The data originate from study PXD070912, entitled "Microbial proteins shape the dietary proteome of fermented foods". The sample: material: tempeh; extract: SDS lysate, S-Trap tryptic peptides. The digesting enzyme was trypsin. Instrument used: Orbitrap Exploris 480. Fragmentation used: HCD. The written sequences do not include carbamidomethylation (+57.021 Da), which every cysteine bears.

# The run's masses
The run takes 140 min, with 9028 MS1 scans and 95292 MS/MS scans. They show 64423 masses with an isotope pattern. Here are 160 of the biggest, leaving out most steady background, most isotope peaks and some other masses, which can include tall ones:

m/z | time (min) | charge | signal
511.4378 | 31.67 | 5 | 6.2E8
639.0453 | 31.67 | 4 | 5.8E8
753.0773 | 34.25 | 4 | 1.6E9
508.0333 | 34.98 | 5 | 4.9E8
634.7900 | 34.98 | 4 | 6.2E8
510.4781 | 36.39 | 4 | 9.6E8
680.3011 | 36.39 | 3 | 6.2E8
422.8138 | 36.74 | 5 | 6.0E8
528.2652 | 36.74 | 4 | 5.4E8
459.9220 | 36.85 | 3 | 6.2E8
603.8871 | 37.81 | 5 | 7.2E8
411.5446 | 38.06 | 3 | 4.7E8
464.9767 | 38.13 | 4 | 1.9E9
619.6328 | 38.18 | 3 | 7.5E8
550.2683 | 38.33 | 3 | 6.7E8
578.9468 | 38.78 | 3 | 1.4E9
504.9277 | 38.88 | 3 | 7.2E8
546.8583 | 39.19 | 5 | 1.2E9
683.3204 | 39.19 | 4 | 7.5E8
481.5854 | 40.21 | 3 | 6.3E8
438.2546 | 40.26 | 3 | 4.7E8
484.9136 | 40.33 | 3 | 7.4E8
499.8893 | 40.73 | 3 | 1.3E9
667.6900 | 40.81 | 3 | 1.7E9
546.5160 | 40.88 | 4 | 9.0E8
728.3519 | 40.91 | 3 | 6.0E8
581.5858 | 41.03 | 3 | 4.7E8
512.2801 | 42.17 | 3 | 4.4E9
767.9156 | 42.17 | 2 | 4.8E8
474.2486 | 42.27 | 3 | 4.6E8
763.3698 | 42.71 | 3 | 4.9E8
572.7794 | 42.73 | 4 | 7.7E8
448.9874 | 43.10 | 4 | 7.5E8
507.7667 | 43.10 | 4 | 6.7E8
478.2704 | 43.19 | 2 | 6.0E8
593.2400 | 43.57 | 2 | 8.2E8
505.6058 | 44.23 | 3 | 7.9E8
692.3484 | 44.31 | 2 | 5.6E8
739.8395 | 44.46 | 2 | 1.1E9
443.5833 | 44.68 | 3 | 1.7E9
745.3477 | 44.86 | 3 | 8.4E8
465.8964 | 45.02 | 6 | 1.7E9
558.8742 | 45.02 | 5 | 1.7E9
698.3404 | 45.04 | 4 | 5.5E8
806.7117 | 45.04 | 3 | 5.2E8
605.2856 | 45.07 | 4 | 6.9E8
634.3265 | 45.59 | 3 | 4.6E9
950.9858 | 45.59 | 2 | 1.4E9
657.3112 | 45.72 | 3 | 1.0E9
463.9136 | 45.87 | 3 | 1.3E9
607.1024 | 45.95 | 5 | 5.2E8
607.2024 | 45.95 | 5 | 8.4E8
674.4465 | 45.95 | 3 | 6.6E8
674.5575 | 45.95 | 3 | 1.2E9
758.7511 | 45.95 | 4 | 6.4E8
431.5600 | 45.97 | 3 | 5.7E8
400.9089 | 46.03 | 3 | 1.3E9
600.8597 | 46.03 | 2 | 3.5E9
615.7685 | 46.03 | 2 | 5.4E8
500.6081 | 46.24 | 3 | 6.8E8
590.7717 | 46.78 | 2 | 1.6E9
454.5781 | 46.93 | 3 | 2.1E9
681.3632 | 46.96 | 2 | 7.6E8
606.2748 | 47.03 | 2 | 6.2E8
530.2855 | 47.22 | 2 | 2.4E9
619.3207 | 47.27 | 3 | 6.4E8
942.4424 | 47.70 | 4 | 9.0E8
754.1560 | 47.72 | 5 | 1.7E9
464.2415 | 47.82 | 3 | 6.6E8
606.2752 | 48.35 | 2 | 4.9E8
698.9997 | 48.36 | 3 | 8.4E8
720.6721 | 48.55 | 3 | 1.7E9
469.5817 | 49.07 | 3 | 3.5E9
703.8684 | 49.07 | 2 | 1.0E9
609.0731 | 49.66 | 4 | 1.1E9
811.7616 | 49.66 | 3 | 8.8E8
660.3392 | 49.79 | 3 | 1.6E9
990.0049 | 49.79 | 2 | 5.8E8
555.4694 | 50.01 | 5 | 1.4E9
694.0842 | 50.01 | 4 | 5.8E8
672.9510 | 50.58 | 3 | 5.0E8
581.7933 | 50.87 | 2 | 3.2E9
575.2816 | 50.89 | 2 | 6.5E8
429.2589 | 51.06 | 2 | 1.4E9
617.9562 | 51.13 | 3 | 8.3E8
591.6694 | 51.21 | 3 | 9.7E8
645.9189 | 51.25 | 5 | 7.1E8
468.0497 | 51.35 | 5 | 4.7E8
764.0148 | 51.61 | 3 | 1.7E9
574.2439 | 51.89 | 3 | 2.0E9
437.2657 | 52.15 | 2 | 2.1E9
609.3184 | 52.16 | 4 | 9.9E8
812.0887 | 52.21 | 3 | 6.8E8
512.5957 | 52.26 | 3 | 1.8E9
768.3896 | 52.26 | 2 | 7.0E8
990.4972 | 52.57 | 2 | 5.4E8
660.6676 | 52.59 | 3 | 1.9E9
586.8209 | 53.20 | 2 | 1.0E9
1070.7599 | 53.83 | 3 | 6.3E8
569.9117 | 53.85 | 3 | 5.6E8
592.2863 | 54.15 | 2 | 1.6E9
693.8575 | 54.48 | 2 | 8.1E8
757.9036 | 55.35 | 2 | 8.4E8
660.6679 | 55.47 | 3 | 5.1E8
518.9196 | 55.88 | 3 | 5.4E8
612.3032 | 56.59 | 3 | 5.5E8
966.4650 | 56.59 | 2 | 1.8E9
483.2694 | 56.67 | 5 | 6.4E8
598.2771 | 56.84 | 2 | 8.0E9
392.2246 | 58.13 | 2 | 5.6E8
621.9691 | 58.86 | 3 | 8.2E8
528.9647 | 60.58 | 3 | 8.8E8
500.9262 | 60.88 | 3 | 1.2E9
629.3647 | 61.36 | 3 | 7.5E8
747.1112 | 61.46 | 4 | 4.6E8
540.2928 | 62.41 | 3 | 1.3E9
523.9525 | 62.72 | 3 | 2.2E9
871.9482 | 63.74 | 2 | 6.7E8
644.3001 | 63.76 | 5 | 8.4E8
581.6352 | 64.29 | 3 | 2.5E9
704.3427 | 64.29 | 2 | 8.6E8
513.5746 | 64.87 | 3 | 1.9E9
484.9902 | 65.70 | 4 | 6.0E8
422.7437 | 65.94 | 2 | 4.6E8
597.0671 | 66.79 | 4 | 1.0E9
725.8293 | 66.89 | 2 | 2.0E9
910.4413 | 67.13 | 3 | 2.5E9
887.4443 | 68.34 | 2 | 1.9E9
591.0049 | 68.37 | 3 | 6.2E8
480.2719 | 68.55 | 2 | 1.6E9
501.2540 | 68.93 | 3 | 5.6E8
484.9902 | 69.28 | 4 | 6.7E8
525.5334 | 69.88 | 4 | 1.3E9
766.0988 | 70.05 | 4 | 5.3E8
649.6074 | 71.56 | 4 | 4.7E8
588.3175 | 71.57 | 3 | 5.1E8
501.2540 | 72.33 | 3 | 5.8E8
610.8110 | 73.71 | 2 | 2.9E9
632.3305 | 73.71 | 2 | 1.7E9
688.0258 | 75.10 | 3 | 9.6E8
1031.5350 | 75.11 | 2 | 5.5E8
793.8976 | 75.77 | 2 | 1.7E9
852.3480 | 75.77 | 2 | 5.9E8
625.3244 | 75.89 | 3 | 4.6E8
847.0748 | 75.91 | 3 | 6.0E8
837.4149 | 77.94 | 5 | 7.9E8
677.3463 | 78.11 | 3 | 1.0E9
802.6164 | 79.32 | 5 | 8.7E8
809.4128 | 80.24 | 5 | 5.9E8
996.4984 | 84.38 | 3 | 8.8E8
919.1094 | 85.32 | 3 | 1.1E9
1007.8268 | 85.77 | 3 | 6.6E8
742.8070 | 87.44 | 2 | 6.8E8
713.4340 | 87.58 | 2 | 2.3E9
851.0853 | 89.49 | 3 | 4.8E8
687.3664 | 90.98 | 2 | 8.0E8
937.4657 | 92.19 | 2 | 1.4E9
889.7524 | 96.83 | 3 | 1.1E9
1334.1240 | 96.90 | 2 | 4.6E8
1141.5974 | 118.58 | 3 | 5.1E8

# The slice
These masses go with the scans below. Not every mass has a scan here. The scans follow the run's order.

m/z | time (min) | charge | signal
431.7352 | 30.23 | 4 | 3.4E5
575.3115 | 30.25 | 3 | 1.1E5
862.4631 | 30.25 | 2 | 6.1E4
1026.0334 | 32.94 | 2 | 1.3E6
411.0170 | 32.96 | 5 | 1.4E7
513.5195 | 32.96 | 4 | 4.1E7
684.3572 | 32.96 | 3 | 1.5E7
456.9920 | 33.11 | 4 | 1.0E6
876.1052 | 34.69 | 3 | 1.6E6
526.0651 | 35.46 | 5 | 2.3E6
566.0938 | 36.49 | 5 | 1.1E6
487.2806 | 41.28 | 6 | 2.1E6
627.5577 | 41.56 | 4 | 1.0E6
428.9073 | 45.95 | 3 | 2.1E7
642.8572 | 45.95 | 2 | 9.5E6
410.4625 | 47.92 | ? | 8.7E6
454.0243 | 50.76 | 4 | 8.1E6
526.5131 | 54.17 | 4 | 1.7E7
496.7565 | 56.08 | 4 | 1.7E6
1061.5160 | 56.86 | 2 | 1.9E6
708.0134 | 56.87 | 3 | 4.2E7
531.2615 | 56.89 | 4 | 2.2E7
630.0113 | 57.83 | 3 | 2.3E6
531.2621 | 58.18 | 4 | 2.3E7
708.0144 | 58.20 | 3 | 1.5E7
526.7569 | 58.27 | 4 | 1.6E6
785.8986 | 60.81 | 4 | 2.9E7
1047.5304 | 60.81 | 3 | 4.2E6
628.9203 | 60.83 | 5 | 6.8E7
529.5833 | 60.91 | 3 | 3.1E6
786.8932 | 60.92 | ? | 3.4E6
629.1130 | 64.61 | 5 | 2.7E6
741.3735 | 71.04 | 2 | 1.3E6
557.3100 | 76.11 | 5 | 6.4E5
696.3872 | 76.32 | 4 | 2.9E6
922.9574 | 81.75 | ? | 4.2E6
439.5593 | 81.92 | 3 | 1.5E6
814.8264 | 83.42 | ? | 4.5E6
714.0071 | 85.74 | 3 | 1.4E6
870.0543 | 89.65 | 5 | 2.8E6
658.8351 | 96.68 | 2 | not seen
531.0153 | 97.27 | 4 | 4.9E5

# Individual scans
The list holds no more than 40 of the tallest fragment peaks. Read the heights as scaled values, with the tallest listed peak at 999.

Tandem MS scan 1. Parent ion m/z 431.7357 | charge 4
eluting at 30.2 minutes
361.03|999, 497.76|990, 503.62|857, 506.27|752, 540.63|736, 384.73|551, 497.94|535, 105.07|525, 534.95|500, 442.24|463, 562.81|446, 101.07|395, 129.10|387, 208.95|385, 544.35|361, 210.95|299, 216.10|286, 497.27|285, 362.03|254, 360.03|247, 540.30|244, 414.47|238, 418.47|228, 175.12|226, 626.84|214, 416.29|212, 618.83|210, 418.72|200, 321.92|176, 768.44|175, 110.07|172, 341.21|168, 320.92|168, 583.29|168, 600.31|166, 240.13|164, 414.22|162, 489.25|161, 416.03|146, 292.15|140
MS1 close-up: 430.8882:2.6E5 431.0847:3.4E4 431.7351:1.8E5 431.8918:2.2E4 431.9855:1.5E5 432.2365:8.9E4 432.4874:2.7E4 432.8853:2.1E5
Ions assigned: 101.07 = imm(Q) | 110.07 = imm(H) | 175.12 = y1 | 216.10 = b2 | 292.15 = b5-NH3(2+) | 341.21 = y5(2+) | 384.73 = y6(2+) | 416.29 = y3 | 442.24 = y7(2+) | 497.27 = y8-H2O(2+) | 497.76 = y8-NH3(2+) | 503.62 = y12(3+) | 506.27 = y8(2+) | 544.35 = y4 | 562.81 = y9(2+) | 583.29 = b5-NH3 | 600.31 = b5 | 626.84 = y10(2+) | 768.44 = y6
First choice: SQKQQLQDSHQKIR (99%)

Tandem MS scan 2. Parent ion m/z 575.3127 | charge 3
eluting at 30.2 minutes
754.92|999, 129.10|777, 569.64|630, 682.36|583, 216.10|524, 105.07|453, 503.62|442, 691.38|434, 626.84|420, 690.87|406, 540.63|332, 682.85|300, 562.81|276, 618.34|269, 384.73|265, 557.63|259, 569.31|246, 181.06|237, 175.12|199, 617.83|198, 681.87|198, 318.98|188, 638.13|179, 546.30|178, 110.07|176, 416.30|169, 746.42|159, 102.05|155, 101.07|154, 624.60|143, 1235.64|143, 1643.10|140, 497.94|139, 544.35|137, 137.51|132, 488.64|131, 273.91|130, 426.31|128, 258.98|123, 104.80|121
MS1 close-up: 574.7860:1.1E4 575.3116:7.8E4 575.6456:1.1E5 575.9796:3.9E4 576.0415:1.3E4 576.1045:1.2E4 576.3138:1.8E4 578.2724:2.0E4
Same neutral mass as scan 1, at another charge and at about the same time. Recurring here: scan 1's b2, y1, y3, y4, y6(2+), y9(2+), y10(2+) and y12(3+).
Ions assigned: 101.07 = imm(Q) | 110.07 = imm(H) | 175.12 = y1 | 216.10 = b2 | 384.73 = y6(2+) | 416.30 = y3 | 503.62 = y12(3+) | 544.35 = y4 | 546.30 = y13(3+) | 562.81 = y9(2+) | 569.31 = precursor-H2O(3+) | 569.64 = precursor-NH3(3+) | 617.83 = y10-H2O(2+) | 618.34 = y10-NH3(2+) | 626.84 = y10(2+) | 681.87 = y11-H2O(2+) | 682.36 = y11-NH3(2+) | 690.87 = y11(2+) | 691.38 = y11(2+) 13C | 754.92 = y12(2+) | 1235.64 = y10-NH3
First choice: SQKQQLQDSHQKIR (99%)

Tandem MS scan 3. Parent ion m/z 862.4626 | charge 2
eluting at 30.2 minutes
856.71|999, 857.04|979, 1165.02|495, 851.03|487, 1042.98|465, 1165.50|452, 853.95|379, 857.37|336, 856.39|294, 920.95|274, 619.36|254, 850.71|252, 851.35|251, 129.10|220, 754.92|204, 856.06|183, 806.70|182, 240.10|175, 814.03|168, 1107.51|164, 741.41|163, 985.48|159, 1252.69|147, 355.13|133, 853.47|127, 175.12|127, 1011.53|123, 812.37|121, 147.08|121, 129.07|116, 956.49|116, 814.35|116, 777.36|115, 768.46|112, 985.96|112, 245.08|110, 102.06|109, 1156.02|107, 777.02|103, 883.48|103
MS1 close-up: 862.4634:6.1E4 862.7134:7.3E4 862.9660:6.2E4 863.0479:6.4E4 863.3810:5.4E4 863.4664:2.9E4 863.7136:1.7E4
Ions assigned: 175.12 = y1 | 754.92 = y12(2+) | 768.46 = y6 | 853.47 = precursor-H2O(2+) | 853.95 = precursor-NH3(2+) | 883.48 = y7 | 956.49 = b8 | 1011.53 = y8 | 1252.69 = y10
First choice: SQKQQLQDSHQKIR (90%)

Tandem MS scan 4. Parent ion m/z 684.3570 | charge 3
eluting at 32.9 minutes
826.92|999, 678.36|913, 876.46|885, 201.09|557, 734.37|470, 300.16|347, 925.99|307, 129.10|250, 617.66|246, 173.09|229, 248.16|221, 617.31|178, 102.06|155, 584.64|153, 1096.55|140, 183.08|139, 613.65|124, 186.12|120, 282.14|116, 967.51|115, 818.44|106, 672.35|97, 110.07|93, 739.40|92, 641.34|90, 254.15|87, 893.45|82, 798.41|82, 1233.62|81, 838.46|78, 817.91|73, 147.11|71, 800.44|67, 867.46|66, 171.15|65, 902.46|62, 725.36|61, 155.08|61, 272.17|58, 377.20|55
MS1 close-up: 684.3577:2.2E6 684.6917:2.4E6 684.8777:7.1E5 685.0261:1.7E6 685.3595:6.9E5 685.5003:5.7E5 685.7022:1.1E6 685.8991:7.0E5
Ions assigned: 102.06 = a1 | 110.07 = imm(H) | 129.10 = y1-H2O | 147.11 = y1 | 173.09 = a2 | 183.08 = b2-H2O | 186.12 = int GK | 201.09 = b2 | 248.16 = y2 | 282.14 = b3-H2O | 300.16 = b3 | 377.20 = y3 | 584.64 = y15(3+) | 617.31 = y10(2+) | 617.66 = y16(3+) | 641.34 = y17(3+) | 678.36 = precursor-H2O(3+) | 725.36 = y12-H2O(2+) | 734.37 = y12(2+) | 739.40 = y6 | 798.41 = y13(2+) | 800.44 = b8-H2O | 817.91 = y14-H2O(2+) | 826.92 = y14(2+) | 838.46 = y7 | 876.46 = y15(2+) | 893.45 = b16-H2O(2+) | 902.46 = b16(2+) | 925.99 = y16(2+) | 967.51 = y8 | 1096.55 = y9 | 1233.62 = y10
First choice: EAVVGKPHHEEVYAKETK (99%)

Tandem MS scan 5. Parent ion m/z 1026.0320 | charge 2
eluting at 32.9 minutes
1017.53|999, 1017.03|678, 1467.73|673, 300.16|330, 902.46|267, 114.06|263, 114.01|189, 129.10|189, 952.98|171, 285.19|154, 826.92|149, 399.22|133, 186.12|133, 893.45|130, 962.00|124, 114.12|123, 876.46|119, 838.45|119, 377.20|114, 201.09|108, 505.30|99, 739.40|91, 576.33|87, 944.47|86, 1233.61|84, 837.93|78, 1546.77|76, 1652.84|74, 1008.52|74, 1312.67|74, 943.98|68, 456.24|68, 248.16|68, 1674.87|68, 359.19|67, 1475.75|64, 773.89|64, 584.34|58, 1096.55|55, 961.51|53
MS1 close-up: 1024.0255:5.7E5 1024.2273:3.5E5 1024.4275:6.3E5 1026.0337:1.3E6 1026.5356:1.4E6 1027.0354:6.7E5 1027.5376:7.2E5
Same neutral mass as scan 4, at another charge and at about the same time. Recurring here: that scan's b16(2+), y2, y3, y6, y9, y10, y14(2+) and y15(2+).
Ions assigned: 129.10 = y1-H2O | 186.12 = int GK | 201.09 = b2 | 248.16 = y2 | 285.19 = int VGK | 300.16 = b3 | 359.19 = y3-H2O | 377.20 = y3 | 399.22 = b4 | 456.24 = b5 | 505.30 = y4 | 576.33 = y5 | 584.34 = b6 | 739.40 = y6 | 773.89 = b14(2+) | 826.92 = y14(2+) | 837.93 = b15(2+) | 876.46 = y15(2+) | 893.45 = b16-H2O(2+) | 902.46 = b16(2+) | 943.98 = b17-H2O(2+) | 944.47 = b17-NH3(2+) | 952.98 = b17(2+) | 961.51 = y17(2+) | 1017.03 = precursor-H2O(2+) | 1017.53 = precursor-NH3(2+) | 1096.55 = y9 | 1233.61 = y10 | 1312.67 = b12 | 1467.73 = y12 | 1546.77 = b14 | 1652.84 = y14 | 1674.87 = b15
First choice: EAVVGKPHHEEVYAKETK (99%)

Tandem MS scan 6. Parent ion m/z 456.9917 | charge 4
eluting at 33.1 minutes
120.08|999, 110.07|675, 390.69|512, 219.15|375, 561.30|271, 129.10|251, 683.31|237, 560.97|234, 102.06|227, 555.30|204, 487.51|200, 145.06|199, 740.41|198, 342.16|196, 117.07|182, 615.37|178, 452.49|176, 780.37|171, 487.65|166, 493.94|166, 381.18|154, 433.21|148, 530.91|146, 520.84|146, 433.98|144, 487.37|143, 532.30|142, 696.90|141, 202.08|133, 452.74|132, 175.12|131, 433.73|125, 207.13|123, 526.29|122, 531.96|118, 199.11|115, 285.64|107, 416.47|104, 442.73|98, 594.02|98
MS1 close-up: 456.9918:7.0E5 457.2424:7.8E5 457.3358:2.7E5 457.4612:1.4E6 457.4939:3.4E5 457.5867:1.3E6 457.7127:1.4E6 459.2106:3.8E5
Ions assigned: 102.06 = imm(E) | 117.07 = a2 | 145.06 = b2 | 175.12 = y1 | 452.49 = precursor-H2O(4+) | 452.74 = precursor-H2O(4+) 13C | 493.94 = y12(3+) | 531.96 = y13(3+) | 532.30 = y13(3+) 13C | 560.97 = y14(3+) | 561.30 = y14(3+) 13C | 615.37 = y10(2+) | 696.90 = y11(2+) | 740.41 = y12(2+)
First choice: GSSNSYAIKKKDEIER (90%)

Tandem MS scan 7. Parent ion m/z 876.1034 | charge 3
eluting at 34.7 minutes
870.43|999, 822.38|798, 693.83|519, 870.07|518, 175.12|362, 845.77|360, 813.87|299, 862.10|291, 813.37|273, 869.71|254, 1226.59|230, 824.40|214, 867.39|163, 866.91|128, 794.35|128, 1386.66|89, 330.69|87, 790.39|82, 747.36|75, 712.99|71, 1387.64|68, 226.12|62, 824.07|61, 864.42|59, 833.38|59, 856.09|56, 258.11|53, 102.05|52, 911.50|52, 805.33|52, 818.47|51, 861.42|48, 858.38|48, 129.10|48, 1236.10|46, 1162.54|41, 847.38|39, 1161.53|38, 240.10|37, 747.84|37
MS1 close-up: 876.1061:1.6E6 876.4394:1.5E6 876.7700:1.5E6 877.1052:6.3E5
Ions assigned: 102.05 = imm(E) | 175.12 = y1 | 790.39 = y19(3+) | 818.47 = y13(2+) | 870.43 = precursor-NH3(3+) | 911.50 = y15(2+) | 1226.59 = b20(2+)
First choice: KEECEEGEIPRPRPRPQHPER (60%)

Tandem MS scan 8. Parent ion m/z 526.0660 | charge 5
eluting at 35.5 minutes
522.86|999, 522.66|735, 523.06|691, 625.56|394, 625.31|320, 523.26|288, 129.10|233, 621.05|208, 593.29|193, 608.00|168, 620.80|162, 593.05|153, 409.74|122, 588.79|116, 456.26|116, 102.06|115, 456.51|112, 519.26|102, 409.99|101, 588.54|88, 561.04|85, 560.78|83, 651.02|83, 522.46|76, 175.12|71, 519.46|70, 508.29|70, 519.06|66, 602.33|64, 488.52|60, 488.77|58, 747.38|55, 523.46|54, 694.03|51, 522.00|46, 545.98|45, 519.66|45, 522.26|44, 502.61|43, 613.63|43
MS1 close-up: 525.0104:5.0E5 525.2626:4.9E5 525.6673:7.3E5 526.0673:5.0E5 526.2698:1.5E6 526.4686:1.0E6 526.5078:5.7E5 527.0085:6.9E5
Ions assigned: 102.06 = imm(E) | 175.12 = y1 | 508.29 = y12(3+) | 522.46 = precursor-H2O(5+) | 522.66 = precursor-NH3(5+) | 522.86 = precursor-NH3(5+) 13C | 523.06 = precursor-NH3(5+) 13C2 | 523.26 = precursor-NH3(5+) 13C3 | 545.98 = y13(3+) | 608.00 = y15(3+) | 651.02 = y16(3+) | 694.03 = y17(3+) | 747.38 = y18(3+)
First choice: KEECEEGEIPRPRPRPQHPER (55%)

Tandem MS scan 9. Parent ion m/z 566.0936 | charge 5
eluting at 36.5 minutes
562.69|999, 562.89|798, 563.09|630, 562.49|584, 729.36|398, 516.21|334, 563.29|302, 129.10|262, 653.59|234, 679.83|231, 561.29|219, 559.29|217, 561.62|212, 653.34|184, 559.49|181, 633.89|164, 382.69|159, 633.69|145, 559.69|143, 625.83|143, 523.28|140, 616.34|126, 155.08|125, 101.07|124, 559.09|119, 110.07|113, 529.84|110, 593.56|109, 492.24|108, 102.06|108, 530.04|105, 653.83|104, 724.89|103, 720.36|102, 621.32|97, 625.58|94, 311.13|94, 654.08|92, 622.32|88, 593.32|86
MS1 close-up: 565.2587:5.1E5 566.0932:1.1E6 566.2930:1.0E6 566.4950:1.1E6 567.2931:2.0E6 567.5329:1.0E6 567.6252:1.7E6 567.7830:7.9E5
Ions assigned: 101.07 = a1 | 102.06 = imm(E) | 110.07 = imm(H) | 311.13 = b3-NH3 | 492.24 = y4 | 562.49 = precursor-H2O(5+) | 562.69 = precursor-NH3(5+) | 562.89 = precursor-NH3(5+) 13C | 563.09 = precursor-NH3(5+) 13C2 | 563.29 = precursor-NH3(5+) 13C3 | 720.36 = y6 | 724.89 = y13(2+)
First choice: QAQETVHQAQKETATKAQKDISETR (60%)

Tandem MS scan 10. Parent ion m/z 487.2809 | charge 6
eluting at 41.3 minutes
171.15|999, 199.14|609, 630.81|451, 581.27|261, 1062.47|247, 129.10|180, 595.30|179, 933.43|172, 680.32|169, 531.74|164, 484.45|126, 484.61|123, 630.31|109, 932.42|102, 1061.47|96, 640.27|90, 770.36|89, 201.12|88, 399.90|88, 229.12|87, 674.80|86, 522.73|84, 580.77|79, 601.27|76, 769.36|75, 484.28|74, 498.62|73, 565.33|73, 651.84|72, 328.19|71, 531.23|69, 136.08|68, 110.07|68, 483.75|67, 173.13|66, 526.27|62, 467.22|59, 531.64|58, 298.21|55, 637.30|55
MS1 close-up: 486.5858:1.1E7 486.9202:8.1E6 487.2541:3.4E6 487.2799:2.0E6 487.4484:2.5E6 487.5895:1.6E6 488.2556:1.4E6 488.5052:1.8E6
Ions assigned: 484.28 = precursor-H2O(6+) | 484.45 = precursor-NH3(6+) | 484.61 = precursor-NH3(6+) 13C | 498.62 = y14(3+) | 531.64 = y15(3+) | 565.33 = y16(3+)
First choice: GKKDQDKKPSITVIQGPKPGKPTDLSR (60%)
Probably co-isolated: VVVVEYDQGGHQK [z=3] - 199.14 = b2 | 298.21 = b3 | 526.27 = y5 | 769.36 = y7 | 932.42 = y8 | 1061.47 = y9

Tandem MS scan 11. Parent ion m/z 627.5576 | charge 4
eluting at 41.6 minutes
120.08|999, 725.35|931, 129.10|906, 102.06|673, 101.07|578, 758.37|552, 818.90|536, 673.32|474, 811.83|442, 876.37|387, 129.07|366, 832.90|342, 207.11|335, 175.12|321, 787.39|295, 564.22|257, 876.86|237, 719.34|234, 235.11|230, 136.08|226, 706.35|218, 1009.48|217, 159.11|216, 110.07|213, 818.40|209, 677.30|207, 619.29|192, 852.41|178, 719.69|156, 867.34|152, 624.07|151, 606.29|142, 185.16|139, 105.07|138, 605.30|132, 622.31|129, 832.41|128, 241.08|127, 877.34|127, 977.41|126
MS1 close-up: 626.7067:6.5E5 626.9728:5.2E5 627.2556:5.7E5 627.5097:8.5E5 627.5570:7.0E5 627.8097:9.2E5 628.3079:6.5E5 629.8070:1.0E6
Ions assigned: 101.07 = imm(Q) | 102.06 = imm(E) | 110.07 = imm(H) | 120.08 = imm(F) | 175.12 = y1 | 207.11 = a2 | 235.11 = b2 | 673.32 = y16(3+) | 706.35 = y17(3+) | 725.35 = y18(3+) | 758.37 = y19(3+) | 787.39 = y20(3+) | 852.41 = y13(2+) | 1009.48 = y16(2+)
First choice: FSVGVADQHQQEEHQLDQQKR (80%)

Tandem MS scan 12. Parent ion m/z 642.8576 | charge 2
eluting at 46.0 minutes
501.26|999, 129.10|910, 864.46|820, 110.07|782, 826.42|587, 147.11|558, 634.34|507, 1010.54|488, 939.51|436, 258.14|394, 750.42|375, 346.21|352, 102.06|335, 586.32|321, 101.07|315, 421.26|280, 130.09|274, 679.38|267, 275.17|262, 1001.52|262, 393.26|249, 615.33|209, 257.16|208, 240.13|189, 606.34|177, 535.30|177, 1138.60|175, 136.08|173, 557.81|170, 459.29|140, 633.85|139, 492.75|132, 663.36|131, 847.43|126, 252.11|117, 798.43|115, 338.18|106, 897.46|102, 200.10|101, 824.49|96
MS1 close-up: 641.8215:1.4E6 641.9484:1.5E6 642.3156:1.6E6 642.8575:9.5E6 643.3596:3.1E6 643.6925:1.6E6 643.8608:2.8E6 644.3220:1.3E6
Ions assigned: 101.07 = imm(Q) | 110.07 = imm(H) | 129.10 = y1-H2O | 130.09 = y1-NH3 | 136.08 = imm(Y) | 147.11 = y1 | 200.10 = int AQ | 252.11 = int HN | 257.16 = y2-H2O | 258.14 = y2-NH3 | 275.17 = y2 | 346.21 = y3 | 393.26 = a4 | 421.26 = b4 | 459.29 = y4 | 492.75 = y9-NH3(2+) | 501.26 = y9(2+) | 535.30 = b5 | 557.81 = y10(2+) | 586.32 = y11(2+) | 606.34 = b6 | 633.85 = precursor-H2O(2+) | 634.34 = precursor-NH3(2+) | 663.36 = b7 | 679.38 = y6 | 750.42 = y7 | 798.43 = a8 | 826.42 = b8 | 847.43 = y8-NH3 | 864.46 = y8 | 939.51 = b9 | 1001.52 = y9 | 1010.54 = b10 | 1138.60 = b11
First choice: LGLHNAGYLAQK (99%)

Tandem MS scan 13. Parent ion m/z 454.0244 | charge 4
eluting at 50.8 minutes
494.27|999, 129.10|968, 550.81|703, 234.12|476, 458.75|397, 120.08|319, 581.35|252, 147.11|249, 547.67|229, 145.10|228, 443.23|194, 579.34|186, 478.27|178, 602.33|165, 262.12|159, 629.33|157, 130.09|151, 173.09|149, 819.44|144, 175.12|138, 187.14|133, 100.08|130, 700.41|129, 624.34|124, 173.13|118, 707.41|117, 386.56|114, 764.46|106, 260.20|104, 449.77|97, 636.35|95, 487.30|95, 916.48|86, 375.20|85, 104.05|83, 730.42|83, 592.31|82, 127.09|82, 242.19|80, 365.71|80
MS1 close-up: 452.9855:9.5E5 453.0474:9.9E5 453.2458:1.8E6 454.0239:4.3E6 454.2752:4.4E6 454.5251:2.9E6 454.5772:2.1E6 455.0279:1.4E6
Ions assigned: 104.05 = imm(M) | 129.10 = y1-H2O | 130.09 = y1-NH3 | 145.10 = a2 | 147.11 = y1 | 173.09 = b2 | 242.19 = y2-H2O | 260.20 = y2 | 386.56 = y10(3+) | 449.77 = precursor-NH3(4+) | 478.27 = y4 | 547.67 = y14(3+) | 579.34 = y10(2+) | 581.35 = y15(3+) | 592.31 = y5 | 700.41 = y12(2+) | 764.46 = y13(2+) | 819.44 = y7
First choice: ATLKKNPLKNLNSMLK (99%)
Probably co-isolated: NFLAGEKDNVVR [z=3] - 175.12 = y1 | 262.12 = b2 | 375.20 = b3 | 487.30 = y4 | 602.33 = y5 | 730.42 = y6 | 916.48 = y8

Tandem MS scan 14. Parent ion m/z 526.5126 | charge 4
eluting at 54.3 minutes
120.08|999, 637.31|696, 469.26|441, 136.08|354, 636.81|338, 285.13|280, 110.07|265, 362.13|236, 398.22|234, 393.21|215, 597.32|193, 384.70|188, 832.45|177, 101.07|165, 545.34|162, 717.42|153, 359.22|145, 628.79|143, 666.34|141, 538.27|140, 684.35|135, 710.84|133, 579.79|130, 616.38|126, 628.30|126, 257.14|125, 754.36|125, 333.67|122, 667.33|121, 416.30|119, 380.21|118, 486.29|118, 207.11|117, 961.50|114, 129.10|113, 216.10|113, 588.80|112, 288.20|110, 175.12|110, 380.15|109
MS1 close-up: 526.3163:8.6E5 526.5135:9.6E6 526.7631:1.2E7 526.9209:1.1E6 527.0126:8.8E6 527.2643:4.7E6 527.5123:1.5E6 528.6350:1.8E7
Ions assigned: 101.07 = imm(Q) | 110.07 = imm(H) | 120.08 = imm(F) | 175.12 = y1 | 216.10 = int QS | 257.14 = a2 | 285.13 = b2 | 288.20 = y2 | 333.67 = b6-H2O(2+) | 359.22 = y6(2+) | 380.21 = b3-H2O | 398.22 = b3 | 416.30 = y3 | 469.26 = b4 | 538.27 = y9(2+) | 545.34 = y4 | 579.79 = y10(2+) | 597.32 = b5 | 616.38 = y5 | 628.30 = y11-NH3(2+) | 636.81 = y11(2+) | 666.34 = b6-H2O | 667.33 = b6-NH3 | 684.35 = b6 | 717.42 = y6 | 832.45 = y7 | 961.50 = y8
First choice: HFLAQSFNT(-h2o)NEDTAEKLR (85%)

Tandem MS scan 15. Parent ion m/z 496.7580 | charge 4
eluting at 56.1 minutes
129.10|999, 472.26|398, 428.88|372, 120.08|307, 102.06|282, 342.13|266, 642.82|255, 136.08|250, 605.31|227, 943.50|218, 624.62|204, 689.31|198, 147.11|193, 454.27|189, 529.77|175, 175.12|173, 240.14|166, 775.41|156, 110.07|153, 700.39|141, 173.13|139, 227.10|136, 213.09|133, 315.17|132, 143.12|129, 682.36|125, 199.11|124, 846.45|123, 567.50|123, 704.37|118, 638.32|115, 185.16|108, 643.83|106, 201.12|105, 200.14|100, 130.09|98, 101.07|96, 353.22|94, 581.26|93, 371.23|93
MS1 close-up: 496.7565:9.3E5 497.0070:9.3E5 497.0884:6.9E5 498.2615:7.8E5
Ions assigned: 102.06 = a1 | 110.07 = imm(H) | 129.10 = y1-H2O | 130.09 = y1-NH3 | 136.08 = imm(Y) | 147.11 = y1 | 199.11 = int PE-CO | 200.14 = y2-H2O | 201.12 = y2-NH3 | 213.09 = int DP | 227.10 = int PE | 240.14 = b2-H2O | 315.17 = y9(3+) | 342.13 = int DPE | 353.22 = b3-H2O | 371.23 = b3 | 428.88 = y12(3+) | 454.27 = b4-H2O | 472.26 = y9(2+) | 529.77 = y10(2+) | 581.26 = int PEDPAA | 605.31 = y5 | 642.82 = y12(2+) | 700.39 = b6 | 704.37 = y6 | 775.41 = y7 | 846.45 = y8 | 943.50 = y9
First choice: EKITIDPEDPAAVSHYAK (99%)

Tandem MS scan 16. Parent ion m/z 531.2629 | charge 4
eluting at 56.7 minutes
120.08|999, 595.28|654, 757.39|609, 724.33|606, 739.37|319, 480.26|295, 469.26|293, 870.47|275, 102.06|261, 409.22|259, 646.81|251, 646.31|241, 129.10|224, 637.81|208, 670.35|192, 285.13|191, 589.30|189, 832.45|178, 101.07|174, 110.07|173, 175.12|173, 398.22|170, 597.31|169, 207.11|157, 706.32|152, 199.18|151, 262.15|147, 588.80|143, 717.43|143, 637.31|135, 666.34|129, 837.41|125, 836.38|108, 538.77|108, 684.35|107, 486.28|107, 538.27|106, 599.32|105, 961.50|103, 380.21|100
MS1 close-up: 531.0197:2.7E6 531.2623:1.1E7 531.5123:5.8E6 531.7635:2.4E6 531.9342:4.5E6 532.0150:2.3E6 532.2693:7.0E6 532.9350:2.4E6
Compared with scan 14, this peptide measures about 19.00 Da heavier. The peaks in common include scan 14's b4, b5, b6, y1, y6, y7, y8 and y9(2+). Shifted by that mass, divided by the ion's charge: scan 14's y11(2+) to 646.31.
Ions assigned: 101.07 = imm(Q) | 102.06 = imm(E) | 110.07 = imm(H) | 120.08 = imm(F) | 175.12 = y1 | 285.13 = b2 | 380.21 = b3-H2O | 398.22 = b3 | 469.26 = b4 | 538.27 = y9(2+) | 538.77 = y9(2+) 13C | 588.80 = y10(2+) | 589.30 = y10(2+) 13C | 597.31 = b5 | 637.31 = y11-H2O(2+) | 637.81 = y11-H2O(2+) 13C | 646.31 = y11(2+) | 646.81 = y11(2+) 13C | 666.34 = b6-H2O | 684.35 = b6 | 717.43 = y6 | 832.45 = y7 | 961.50 = y8
First choice: HFLAQSFN(deam)TNEDTAEKLR (90%)

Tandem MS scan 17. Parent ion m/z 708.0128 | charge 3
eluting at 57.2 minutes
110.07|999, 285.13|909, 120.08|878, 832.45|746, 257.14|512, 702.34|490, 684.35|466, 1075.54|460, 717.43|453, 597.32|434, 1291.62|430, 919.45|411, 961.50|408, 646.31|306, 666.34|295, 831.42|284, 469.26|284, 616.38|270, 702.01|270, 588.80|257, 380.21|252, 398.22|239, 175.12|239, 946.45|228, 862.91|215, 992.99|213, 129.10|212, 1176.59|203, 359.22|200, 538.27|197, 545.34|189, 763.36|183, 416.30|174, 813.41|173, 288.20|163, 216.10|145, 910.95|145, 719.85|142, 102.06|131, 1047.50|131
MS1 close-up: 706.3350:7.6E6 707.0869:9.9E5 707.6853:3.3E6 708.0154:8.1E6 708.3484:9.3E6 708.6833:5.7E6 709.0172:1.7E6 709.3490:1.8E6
The same neutral mass as scan 16, at another charge and at about the same time. Recurring here: scan 16's b6, y1, y6, y7, y8, y9(2+), y10(2+) and y11(2+).
Ions assigned: 102.06 = imm(E) | 110.07 = imm(H) | 120.08 = imm(F) | 175.12 = y1 | 216.10 = int QS | 257.14 = a2 | 285.13 = b2 | 288.20 = y2 | 359.22 = y6(2+) | 380.21 = b3-H2O | 398.22 = b3 | 416.30 = y3 | 469.26 = b4 | 538.27 = y9(2+) | 545.34 = y4 | 588.80 = y10(2+) | 597.32 = b5 | 616.38 = y5 | 646.31 = y11(2+) | 666.34 = b6-H2O | 684.35 = b6 | 702.01 = precursor-H2O(3+) | 702.34 = precursor-NH3(3+) | 717.43 = y6 | 719.85 = y12(2+) | 763.36 = y13(2+) | 813.41 = b7-H2O | 831.42 = b7 | 832.45 = y7 | 862.91 = y15(2+) | 910.95 = y16-NH3(2+) | 919.45 = y16(2+) | 946.45 = b8 | 961.50 = y8 | 992.99 = y17(2+) | 1047.50 = b9 | 1075.54 = y9 | 1176.59 = y10 | 1291.62 = y11
First choice: HFLAQSFN(deam)TNEDTAEKLR (99%)

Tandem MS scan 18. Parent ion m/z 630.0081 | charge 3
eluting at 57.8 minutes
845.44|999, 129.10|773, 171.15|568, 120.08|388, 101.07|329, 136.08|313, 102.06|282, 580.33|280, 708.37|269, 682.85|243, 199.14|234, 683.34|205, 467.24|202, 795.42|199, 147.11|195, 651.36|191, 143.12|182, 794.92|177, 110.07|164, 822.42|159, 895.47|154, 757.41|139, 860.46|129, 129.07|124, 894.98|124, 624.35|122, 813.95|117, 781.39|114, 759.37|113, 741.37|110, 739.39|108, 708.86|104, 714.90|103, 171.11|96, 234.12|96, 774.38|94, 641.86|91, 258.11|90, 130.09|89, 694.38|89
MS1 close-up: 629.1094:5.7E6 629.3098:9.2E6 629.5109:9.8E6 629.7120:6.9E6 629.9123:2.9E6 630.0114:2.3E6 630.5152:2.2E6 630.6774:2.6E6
Ions assigned: 101.07 = imm(Q) | 120.08 = imm(F) | 129.10 = y1-H2O | 130.09 = y1-NH3 | 147.11 = y1 | 171.15 = a2 | 199.14 = b2 | 714.90 = y13(2+) | 794.92 = y14(2+) | 795.42 = y14(2+) 13C | 845.44 = y15(2+) | 894.98 = y16(2+) | 895.47 = y16(2+) 13C
First choice: VVTCLRQPSQGPTFGIK (90%)
Probably co-isolated: RFYLAGNQEQEFLKYQQEQGGHQSQK [z=5] - 467.24 = b3 | 580.33 = b4 | 651.36 = b5 | 741.37 = y7 | 822.42 = b7

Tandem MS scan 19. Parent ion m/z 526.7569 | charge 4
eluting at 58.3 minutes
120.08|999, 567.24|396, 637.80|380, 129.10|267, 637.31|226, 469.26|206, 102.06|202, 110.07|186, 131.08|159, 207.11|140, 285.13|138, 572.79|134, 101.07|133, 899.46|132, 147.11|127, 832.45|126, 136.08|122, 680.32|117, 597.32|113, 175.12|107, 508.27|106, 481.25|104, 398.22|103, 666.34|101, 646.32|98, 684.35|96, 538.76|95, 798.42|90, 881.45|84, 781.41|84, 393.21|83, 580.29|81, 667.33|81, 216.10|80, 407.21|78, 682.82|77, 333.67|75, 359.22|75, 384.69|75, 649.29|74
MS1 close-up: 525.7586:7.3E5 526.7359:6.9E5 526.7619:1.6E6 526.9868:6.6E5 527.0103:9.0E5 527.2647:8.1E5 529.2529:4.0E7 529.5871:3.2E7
Compared with scan 14, this peptide measures about 0.98 Da heavier. Shared peaks include scan 14's b2, b3, b4, b6, y1, y6(2+) and y7. Shifted by that mass, divided by the ion's charge: that scan's y10(2+) to 580.29, y11(2+) to 637.31.
Ions assigned: 101.07 = imm(Q) | 102.06 = imm(E) | 110.07 = imm(H) | 120.08 = imm(F) | 175.12 = y1 | 216.10 = int QS | 285.13 = b2 | 333.67 = b6-H2O(2+) | 359.22 = y6(2+) | 398.22 = b3 | 407.21 = b7-H2O(2+) | 469.26 = b4 | 481.25 = y8(2+) | 580.29 = y10(2+) | 637.31 = y11(2+) | 666.34 = b6-H2O | 667.33 = b6-NH3 | 684.35 = b6 | 832.45 = y7
First choice: HFLAQSFNTN(-nh3)EDTAEKLR (60%) / HFLAQSFN(-nh3)TNEDTAEKLR (15%)

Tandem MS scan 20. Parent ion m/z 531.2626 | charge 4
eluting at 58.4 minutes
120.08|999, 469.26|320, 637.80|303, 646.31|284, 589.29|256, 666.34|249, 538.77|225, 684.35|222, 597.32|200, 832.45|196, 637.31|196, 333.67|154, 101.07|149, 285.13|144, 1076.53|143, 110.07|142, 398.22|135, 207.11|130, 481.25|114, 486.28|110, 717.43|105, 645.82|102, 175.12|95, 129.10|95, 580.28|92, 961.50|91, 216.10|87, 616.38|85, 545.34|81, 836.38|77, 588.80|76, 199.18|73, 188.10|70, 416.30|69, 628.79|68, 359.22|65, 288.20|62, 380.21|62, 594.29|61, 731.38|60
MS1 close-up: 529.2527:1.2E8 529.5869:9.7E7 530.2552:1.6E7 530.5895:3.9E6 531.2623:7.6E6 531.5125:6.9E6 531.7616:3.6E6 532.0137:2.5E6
The same precursor as scan 16, but 2 min later. A modification may sit on another residue here, which would move the fragments between the two sites. Shared peaks include that scan's b4, b5, b6, y1, y6, y7, y8 and y11(2+).
Ions assigned: 101.07 = imm(Q) | 110.07 = imm(H) | 120.08 = imm(F) | 175.12 = y1 | 188.10 = int QS-CO | 216.10 = int QS | 285.13 = b2 | 288.20 = y2 | 333.67 = b6-H2O(2+) | 359.22 = y6(2+) | 380.21 = b3-H2O | 398.22 = b3 | 416.30 = y3 | 469.26 = b4 | 481.25 = y8(2+) | 538.77 = y9(2+) | 545.34 = y4 | 580.28 = b5-NH3 | 589.29 = y10(2+) | 597.32 = b5 | 616.38 = y5 | 637.31 = y11-H2O(2+) | 637.80 = y11-NH3(2+) | 646.31 = y11(2+) | 666.34 = b6-H2O | 684.35 = b6 | 717.43 = y6 | 832.45 = y7 | 961.50 = y8 | 1076.53 = y9
First choice: HFLAQSFNTN(deam)EDTAEKLR (98%)

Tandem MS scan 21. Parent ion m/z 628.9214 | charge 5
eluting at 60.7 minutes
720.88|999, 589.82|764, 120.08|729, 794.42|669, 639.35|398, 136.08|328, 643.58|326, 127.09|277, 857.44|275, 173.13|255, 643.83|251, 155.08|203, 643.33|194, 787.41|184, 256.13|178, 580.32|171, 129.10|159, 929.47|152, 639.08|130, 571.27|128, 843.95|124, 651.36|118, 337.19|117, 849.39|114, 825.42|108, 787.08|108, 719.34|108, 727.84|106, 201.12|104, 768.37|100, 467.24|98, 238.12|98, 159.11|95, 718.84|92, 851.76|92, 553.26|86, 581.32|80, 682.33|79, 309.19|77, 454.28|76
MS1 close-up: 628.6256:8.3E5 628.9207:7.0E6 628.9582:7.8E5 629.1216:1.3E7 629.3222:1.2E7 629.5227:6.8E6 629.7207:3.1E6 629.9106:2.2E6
Ions assigned: 120.08 = imm(F) | 127.09 = a2 | 129.10 = y1-H2O | 136.08 = imm(Y) | 155.08 = b2 | 173.13 = int TV-CO | 201.12 = int TV | 238.12 = b3-H2O | 256.13 = b3 | 337.19 = b4-H2O | 454.28 = y4 | 553.26 = b6-H2O | 571.27 = b6 | 589.82 = y10(2+) | 639.35 = y11(2+) | 718.84 = b14-H2O(2+) | 719.34 = b14-NH3(2+) | 720.88 = y12(2+) | 727.84 = b14(2+) | 768.37 = b15-H2O(2+) | 787.08 = y20(3+) | 787.41 = y20(3+) 13C | 794.42 = y13(2+) | 843.95 = y14(2+) | 857.44 = y22(3+) | 929.47 = y24(3+)
First choice: GPTVTDPNTEKQGEVFYVPRDENLGHLK (90%)

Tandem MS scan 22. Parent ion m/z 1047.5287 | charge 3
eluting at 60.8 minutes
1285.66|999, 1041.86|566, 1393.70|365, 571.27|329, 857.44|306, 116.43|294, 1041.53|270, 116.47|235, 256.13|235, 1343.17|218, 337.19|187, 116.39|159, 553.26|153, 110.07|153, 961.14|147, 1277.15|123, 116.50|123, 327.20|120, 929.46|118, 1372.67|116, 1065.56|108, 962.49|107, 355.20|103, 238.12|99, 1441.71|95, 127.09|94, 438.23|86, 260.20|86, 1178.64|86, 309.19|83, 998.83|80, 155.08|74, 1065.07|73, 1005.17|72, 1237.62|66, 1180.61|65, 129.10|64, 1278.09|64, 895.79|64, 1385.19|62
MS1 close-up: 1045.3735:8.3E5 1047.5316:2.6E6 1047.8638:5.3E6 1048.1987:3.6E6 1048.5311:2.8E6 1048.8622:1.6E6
Same neutral mass as scan 21, in a different charge state and at about the same time. Recurring here: scan 21's b2, b3 and b6.
Ions assigned: 110.07 = imm(H) | 127.09 = a2 | 129.10 = y1-H2O | 155.08 = b2 | 238.12 = b3-H2O | 256.13 = b3 | 260.20 = y2 | 327.20 = a4 | 337.19 = b4-H2O | 355.20 = b4 | 438.23 = b5-H2O | 553.26 = b6-H2O | 571.27 = b6 | 962.49 = y25(3+) | 1041.53 = precursor-H2O(3+) | 1041.86 = precursor-NH3(3+) | 1065.07 = y18(2+) | 1065.56 = y18(2+) 13C | 1178.64 = y10 | 1277.15 = y22-NH3(2+) | 1285.66 = y22(2+) | 1343.17 = y23(2+) | 1372.67 = b25(2+) | 1385.19 = y24-NH3(2+) | 1393.70 = y24(2+)
First choice: GPTVTDPNTEKQGEVFYVPRDENLGHLK (90%)

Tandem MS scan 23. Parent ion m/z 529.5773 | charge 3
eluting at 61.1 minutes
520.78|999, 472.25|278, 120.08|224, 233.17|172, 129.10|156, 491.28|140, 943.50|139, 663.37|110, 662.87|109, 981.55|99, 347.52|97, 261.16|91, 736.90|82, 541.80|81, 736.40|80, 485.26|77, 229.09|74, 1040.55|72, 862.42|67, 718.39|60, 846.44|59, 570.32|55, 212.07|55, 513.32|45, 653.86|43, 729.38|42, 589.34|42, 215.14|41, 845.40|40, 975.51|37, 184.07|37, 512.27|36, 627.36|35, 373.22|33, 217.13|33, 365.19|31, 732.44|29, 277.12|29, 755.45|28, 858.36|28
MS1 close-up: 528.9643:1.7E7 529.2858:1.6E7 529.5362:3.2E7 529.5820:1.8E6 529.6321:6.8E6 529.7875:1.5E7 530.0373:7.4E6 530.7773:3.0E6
Ions assigned: no ion series assigned
First choice: no reliable match

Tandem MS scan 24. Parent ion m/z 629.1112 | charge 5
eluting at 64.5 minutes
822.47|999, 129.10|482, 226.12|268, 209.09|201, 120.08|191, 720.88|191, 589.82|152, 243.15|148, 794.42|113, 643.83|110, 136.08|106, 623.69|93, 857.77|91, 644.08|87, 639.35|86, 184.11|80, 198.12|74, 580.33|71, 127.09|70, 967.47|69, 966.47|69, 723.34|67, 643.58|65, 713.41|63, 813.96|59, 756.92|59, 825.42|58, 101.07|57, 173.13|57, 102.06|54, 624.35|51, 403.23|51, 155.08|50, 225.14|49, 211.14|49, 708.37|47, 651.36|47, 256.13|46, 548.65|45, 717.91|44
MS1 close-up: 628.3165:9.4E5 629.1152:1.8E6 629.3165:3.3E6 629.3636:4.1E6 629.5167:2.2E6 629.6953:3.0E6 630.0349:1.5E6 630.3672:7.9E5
Ions assigned: 101.07 = imm(Q) | 102.06 = imm(E) | 120.08 = imm(F) | 127.09 = a2 | 129.10 = y1-H2O | 136.08 = imm(Y) | 155.08 = b2 | 256.13 = b3 | 589.82 = y10(2+) | 639.35 = y11(2+) | 720.88 = y12(2+) | 794.42 = y13(2+) | 825.42 = y21(3+) | 857.77 = y22(3+)
First choice: GPTVTDPN(deam)TEKQGEVFYVPRDENLGHLK (45%) / GPTVTDPNTEKQGEVFYVPRDENLGHLK isolated at M+1 (25%) / GPTVTDPNTEKQ(deam)GEVFYVPRDENLGHLK (15%)

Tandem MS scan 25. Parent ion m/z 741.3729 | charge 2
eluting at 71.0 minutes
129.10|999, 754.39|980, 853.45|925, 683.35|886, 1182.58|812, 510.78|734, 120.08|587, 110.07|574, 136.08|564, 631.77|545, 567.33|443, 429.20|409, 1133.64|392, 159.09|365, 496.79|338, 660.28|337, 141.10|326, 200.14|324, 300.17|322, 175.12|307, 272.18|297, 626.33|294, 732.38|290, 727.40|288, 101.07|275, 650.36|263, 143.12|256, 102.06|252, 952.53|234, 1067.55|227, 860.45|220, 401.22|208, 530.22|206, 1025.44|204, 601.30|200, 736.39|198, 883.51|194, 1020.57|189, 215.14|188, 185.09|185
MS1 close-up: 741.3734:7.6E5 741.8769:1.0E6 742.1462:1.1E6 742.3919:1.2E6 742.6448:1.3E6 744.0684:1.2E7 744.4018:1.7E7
Ions assigned: 101.07 = imm(Q) | 102.06 = imm(E) | 159.09 = imm(W) | 175.12 = y1 | 272.18 = a2 | 300.17 = b2 | 401.22 = y3 | 429.20 = int DDVV | 530.22 = b4 | 626.33 = y5 | 683.35 = y6 | 754.39 = y7 | 853.45 = y8 | 952.53 = y9 | 1067.55 = y10 | 1182.58 = y11
First choice: LWDDVVAGPQPER (99%)

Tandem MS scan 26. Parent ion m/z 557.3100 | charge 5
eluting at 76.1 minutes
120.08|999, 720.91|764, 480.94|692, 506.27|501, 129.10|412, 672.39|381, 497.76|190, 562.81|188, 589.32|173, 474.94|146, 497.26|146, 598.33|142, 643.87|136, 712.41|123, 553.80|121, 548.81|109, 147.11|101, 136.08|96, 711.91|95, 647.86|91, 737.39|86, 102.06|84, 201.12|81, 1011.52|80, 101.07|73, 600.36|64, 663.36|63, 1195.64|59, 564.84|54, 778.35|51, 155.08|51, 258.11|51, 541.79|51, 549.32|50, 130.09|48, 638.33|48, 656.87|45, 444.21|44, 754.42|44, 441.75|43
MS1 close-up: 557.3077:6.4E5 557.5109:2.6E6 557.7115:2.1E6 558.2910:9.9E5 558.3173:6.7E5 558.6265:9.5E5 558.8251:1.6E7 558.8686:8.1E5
Ions assigned: 101.07 = a1 | 102.06 = imm(E) | 120.08 = imm(F) | 129.10 = y1-H2O | 130.09 = y1-NH3 | 147.11 = y1 | 155.08 = int PG | 258.11 = int QE | 441.75 = b7(2+) | 480.94 = y13(3+) | 497.26 = b8-H2O(2+) | 497.76 = b8-NH3(2+) | 506.27 = b8(2+) | 553.80 = b9-H2O(2+) | 562.81 = b9(2+) | 564.84 = y9(2+) | 589.32 = b10-H2O(2+) | 598.33 = b10(2+) | 600.36 = y10(2+) | 638.33 = b5-NH3 | 643.87 = y11(2+) | 672.39 = y12(2+) | 711.91 = y13-H2O(2+) | 712.41 = y13-H2O(2+) 13C | 720.91 = y13(2+) | 737.39 = b6-NH3 | 754.42 = b6 | 1011.52 = b8 | 1195.64 = b10
First choice: QIERQVQELAFPGSAQDVERLLKK (90%)

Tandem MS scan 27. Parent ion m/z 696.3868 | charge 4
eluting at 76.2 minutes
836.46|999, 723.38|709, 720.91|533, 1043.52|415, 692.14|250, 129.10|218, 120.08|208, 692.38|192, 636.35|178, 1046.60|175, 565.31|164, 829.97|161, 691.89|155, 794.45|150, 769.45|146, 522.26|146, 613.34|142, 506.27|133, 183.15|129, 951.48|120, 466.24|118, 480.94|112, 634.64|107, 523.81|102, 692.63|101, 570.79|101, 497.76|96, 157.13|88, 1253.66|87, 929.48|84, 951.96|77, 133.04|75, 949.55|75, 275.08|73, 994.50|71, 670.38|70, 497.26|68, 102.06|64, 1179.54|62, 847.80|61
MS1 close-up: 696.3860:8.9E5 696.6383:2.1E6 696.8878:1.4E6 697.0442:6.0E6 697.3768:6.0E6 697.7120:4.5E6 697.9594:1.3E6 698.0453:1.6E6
The same neutral mass as scan 26, in a different charge state and at about the same time. Recurring here: scan 26's b8(2+), y13(2+) and y13(3+).
Ions assigned: 102.06 = imm(E) | 120.08 = imm(F) | 129.10 = y1-H2O | 480.94 = y13(3+) | 497.26 = b8-H2O(2+) | 497.76 = b8-NH3(2+) | 506.27 = b8(2+) | 691.89 = precursor-H2O(4+) | 692.14 = precursor-NH3(4+) | 692.38 = precursor-NH3(4+) 13C | 692.63 = precursor-NH3(4+) 13C2 | 720.91 = y13(2+) | 794.45 = y14(2+) | 829.97 = y15(2+) | 847.80 = y22(3+) | 994.50 = b8-NH3
First choice: QIERQVQELAFPGSAQDVERLLKK (60%)
Probably co-isolated: LKEVEAVCNPIISAVYQR [z=3] - 466.24 = y3 | 565.31 = y4 | 636.35 = y5 | 670.38 = b6 | 723.38 = y6 | 769.45 = b7 | 836.46 = y7 | 929.48 = b8 | 949.55 = y8 | 1043.52 = b9 | 1046.60 = y9 | 1253.66 = b11

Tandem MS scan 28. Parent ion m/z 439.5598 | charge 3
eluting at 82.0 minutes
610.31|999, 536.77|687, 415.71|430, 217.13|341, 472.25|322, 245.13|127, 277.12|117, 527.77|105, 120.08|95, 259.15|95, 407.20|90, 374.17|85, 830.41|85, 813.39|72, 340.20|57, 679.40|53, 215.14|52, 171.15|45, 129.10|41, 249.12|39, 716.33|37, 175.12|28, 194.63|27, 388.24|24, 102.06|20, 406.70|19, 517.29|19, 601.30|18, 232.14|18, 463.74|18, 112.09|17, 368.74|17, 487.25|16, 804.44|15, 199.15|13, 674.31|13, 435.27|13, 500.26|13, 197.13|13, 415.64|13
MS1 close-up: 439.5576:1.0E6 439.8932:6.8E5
Ions assigned: 102.06 = imm(E) | 112.09 = imm(R-NH3) | 120.08 = imm(F) | 175.12 = y1 | 194.63 = y3(2+) | 217.13 = a2 | 232.14 = y2 | 245.13 = b2 | 249.12 = int FE-CO | 259.15 = y4(2+) | 277.12 = int FE | 374.17 = b3 | 388.24 = y3 | 406.70 = y7-H2O(2+) | 407.20 = y7-NH3(2+) | 415.71 = y7(2+) | 463.74 = y8-NH3(2+) | 472.25 = y8(2+) | 487.25 = b4 | 500.26 = y4-NH3 | 517.29 = y4 | 527.77 = y9-H2O(2+) | 536.77 = y9(2+) | 601.30 = y10-H2O(2+) | 610.31 = y10(2+) | 716.33 = y6-NH3 | 813.39 = y7-NH3 | 830.41 = y7
First choice: PFELPSEERGR (99%)

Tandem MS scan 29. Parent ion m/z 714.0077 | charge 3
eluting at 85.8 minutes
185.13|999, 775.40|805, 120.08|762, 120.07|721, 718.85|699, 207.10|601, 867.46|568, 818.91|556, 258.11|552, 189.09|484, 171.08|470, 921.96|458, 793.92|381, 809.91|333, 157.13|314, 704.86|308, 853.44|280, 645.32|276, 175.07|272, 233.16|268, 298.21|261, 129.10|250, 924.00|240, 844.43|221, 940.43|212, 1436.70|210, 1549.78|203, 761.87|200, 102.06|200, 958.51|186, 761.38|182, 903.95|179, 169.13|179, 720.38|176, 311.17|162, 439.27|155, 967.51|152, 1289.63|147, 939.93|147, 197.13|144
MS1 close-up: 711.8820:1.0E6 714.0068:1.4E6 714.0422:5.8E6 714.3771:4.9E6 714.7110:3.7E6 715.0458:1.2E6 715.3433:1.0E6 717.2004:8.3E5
Ions assigned: 102.06 = imm(E) | 120.08 = imm(F) | 129.10 = y1-H2O | 233.16 = a2 | 844.43 = y6 | 939.93 = y15(2+) | 940.43 = y15(2+) 13C
First choice: LFDEITGNEFEPWEREK isolated at M+1 (60%)

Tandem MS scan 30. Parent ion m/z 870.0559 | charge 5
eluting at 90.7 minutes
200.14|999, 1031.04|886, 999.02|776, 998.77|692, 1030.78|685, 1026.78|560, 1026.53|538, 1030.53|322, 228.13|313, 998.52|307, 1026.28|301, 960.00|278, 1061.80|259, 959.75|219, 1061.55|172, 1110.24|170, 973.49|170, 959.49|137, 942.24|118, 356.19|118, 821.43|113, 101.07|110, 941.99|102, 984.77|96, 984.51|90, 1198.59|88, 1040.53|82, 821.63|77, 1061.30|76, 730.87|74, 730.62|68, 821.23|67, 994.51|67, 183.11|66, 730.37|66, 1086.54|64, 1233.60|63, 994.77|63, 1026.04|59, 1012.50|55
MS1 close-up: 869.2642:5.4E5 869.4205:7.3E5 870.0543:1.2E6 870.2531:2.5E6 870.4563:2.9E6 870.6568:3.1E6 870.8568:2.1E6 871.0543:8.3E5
Ions assigned: 101.07 = imm(Q) | 200.14 = a2 | 228.13 = b2 | 356.19 = b3 | 730.87 = y12(2+) | 821.43 = y7-NH3 | 973.49 = y25(3+) | 1012.50 = y17(2+) | 1110.24 = y29(3+) | 1198.59 = y32(3+) | 1233.60 = y21(2+)
First choice: NIQGVAGLGHAPISLPNQLASHFGLQHQFTTCLSRYPTSK (60%)

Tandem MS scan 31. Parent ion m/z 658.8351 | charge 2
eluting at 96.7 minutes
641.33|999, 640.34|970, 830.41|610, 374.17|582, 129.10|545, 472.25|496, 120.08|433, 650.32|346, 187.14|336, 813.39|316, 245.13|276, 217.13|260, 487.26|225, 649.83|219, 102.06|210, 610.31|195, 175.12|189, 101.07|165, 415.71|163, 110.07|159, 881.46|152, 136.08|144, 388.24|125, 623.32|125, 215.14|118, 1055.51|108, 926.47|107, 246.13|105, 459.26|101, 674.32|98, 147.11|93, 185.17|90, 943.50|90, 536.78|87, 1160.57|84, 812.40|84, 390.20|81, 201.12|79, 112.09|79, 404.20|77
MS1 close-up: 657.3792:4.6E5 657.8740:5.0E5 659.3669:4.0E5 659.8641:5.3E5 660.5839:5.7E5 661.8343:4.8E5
The same neutral mass as scan 28, in a different charge state, but 15 min later. Shared peaks include scan 28's b4, y1, y3, y7, y7(2+), y8(2+), y9(2+) and y10(2+).
Ions assigned: 102.06 = imm(E) | 112.09 = imm(R-NH3) | 120.08 = imm(F) | 175.12 = y1 | 217.13 = a2 | 245.13 = b2 | 374.17 = b3 | 388.24 = y3 | 390.20 = int FEL | 415.71 = y7(2+) | 459.26 = a4 | 472.25 = y8(2+) | 487.26 = b4 | 536.78 = y9(2+) | 610.31 = y10(2+) | 649.83 = precursor-H2O(2+) | 650.32 = precursor-NH3(2+) | 812.40 = y7-H2O | 813.39 = y7-NH3 | 830.41 = y7 | 926.47 = y8-NH3 | 943.50 = y8 | 1055.51 = y9-NH3
First choice: PFELPSEERGR (99%)

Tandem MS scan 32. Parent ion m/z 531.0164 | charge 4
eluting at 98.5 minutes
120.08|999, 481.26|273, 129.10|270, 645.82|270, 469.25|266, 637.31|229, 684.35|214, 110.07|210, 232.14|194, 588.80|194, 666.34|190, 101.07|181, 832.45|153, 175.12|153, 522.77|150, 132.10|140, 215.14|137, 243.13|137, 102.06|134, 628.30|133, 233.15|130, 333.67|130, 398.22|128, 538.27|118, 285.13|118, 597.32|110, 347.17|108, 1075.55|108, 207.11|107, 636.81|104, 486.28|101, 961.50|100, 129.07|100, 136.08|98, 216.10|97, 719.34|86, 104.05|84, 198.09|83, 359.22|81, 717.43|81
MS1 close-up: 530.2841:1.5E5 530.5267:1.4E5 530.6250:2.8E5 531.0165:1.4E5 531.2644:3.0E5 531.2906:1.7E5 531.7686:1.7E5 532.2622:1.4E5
Compared with scan 17, this peptide measures about 0.98 Da lighter. Shared peaks include that scan's y1, y6, y6(2+), y7, y8, y9, y9(2+) and y10(2+). Moved by the same mass, divided by the ion's charge: scan 17's y11(2+) to 645.82, y12(2+) to 719.34.
Ions assigned: 101.07 = imm(Q) | 102.06 = imm(E) | 110.07 = imm(H) | 120.08 = imm(F) | 175.12 = y1 | 198.09 = int QS-H2O | 216.10 = int QS | 285.13 = b2 | 333.67 = b6-H2O(2+) | 359.22 = y6(2+) | 398.22 = b3 | 469.25 = b4 | 481.26 = y8(2+) | 538.27 = y9(2+) | 588.80 = y10(2+) | 597.32 = b5 | 636.81 = y11-H2O(2+) | 637.31 = y11-NH3(2+) | 645.82 = y11(2+) | 666.34 = b6-H2O | 684.35 = b6 | 717.43 = y6 | 719.34 = y12(2+) | 832.45 = y7 | 961.50 = y8 | 1075.55 = y9
First choice: HFLAQSFNTNEDTAEKLR (99%)

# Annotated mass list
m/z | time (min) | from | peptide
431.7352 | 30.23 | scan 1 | SQKQQLQDSHQKIR
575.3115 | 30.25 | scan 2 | SQKQQLQDSHQKIR
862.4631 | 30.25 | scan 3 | SQKQQLQDSHQKIR
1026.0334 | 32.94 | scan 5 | EAVVGKPHHEEVYAKETK
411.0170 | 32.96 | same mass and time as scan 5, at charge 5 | EAVVGKPHHEEVYAKETK
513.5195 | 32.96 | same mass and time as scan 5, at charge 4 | EAVVGKPHHEEVYAKETK
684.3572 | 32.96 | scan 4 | EAVVGKPHHEEVYAKETK
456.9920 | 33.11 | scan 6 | GSSNSYAIKKKDEIER
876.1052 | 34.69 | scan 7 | KEECEEGEIPRPRPRPQHPER (uncertain)
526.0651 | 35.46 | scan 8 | KEECEEGEIPRPRPRPQHPER (uncertain)
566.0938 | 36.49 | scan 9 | QAQETVHQAQKETATKAQKDISETR (uncertain)
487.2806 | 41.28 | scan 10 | GKKDQDKKPSITVIQGPKPGKPTDLSR (uncertain)
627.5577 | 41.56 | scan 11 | FSVGVADQHQQEEHQLDQQKR (uncertain)
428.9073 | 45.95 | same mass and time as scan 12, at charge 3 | LGLHNAGYLAQK
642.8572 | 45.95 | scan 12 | LGLHNAGYLAQK
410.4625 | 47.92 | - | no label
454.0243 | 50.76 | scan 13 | ATLKKNPLKNLNSMLK
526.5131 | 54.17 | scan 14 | HFLAQSFNT(-h2o)NEDTAEKLR
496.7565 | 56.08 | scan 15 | EKITIDPEDPAAVSHYAK
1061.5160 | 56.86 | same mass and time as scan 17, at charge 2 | HFLAQSFN(deam)TNEDTAEKLR
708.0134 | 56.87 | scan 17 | HFLAQSFN(deam)TNEDTAEKLR
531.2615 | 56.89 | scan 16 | HFLAQSFN(deam)TNEDTAEKLR
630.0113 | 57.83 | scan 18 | VVTCLRQPSQGPTFGIK
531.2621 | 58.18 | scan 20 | HFLAQSFNTN(deam)EDTAEKLR
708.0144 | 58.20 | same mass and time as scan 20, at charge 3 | HFLAQSFNTN(deam)EDTAEKLR
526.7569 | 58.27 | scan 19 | HFLAQSFNTN(-nh3)EDTAEKLR (uncertain)
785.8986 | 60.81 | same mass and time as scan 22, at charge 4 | GPTVTDPNTEKQGEVFYVPRDENLGHLK
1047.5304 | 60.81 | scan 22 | GPTVTDPNTEKQGEVFYVPRDENLGHLK
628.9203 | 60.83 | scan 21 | GPTVTDPNTEKQGEVFYVPRDENLGHLK
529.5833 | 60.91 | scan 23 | no label
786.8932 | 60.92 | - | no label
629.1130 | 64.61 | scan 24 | GPTVTDPN(deam)TEKQGEVFYVPRDENLGHLK (modification uncertain)
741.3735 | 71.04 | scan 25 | LWDDVVAGPQPER
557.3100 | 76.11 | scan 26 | QIERQVQELAFPGSAQDVERLLKK
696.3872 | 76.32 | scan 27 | QIERQVQELAFPGSAQDVERLLKK (uncertain)
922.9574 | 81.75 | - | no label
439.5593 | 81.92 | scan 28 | PFELPSEERGR
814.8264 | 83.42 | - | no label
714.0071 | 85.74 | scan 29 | LFDEITGNEFEPWEREK isolated at M+1 (uncertain)
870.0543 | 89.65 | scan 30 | NIQGVAGLGHAPISLPNQLASHFGLQHQFTTCLSRYPTSK (uncertain)
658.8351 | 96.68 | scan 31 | PFELPSEERGR
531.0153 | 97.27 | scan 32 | HFLAQSFNTNEDTAEKLR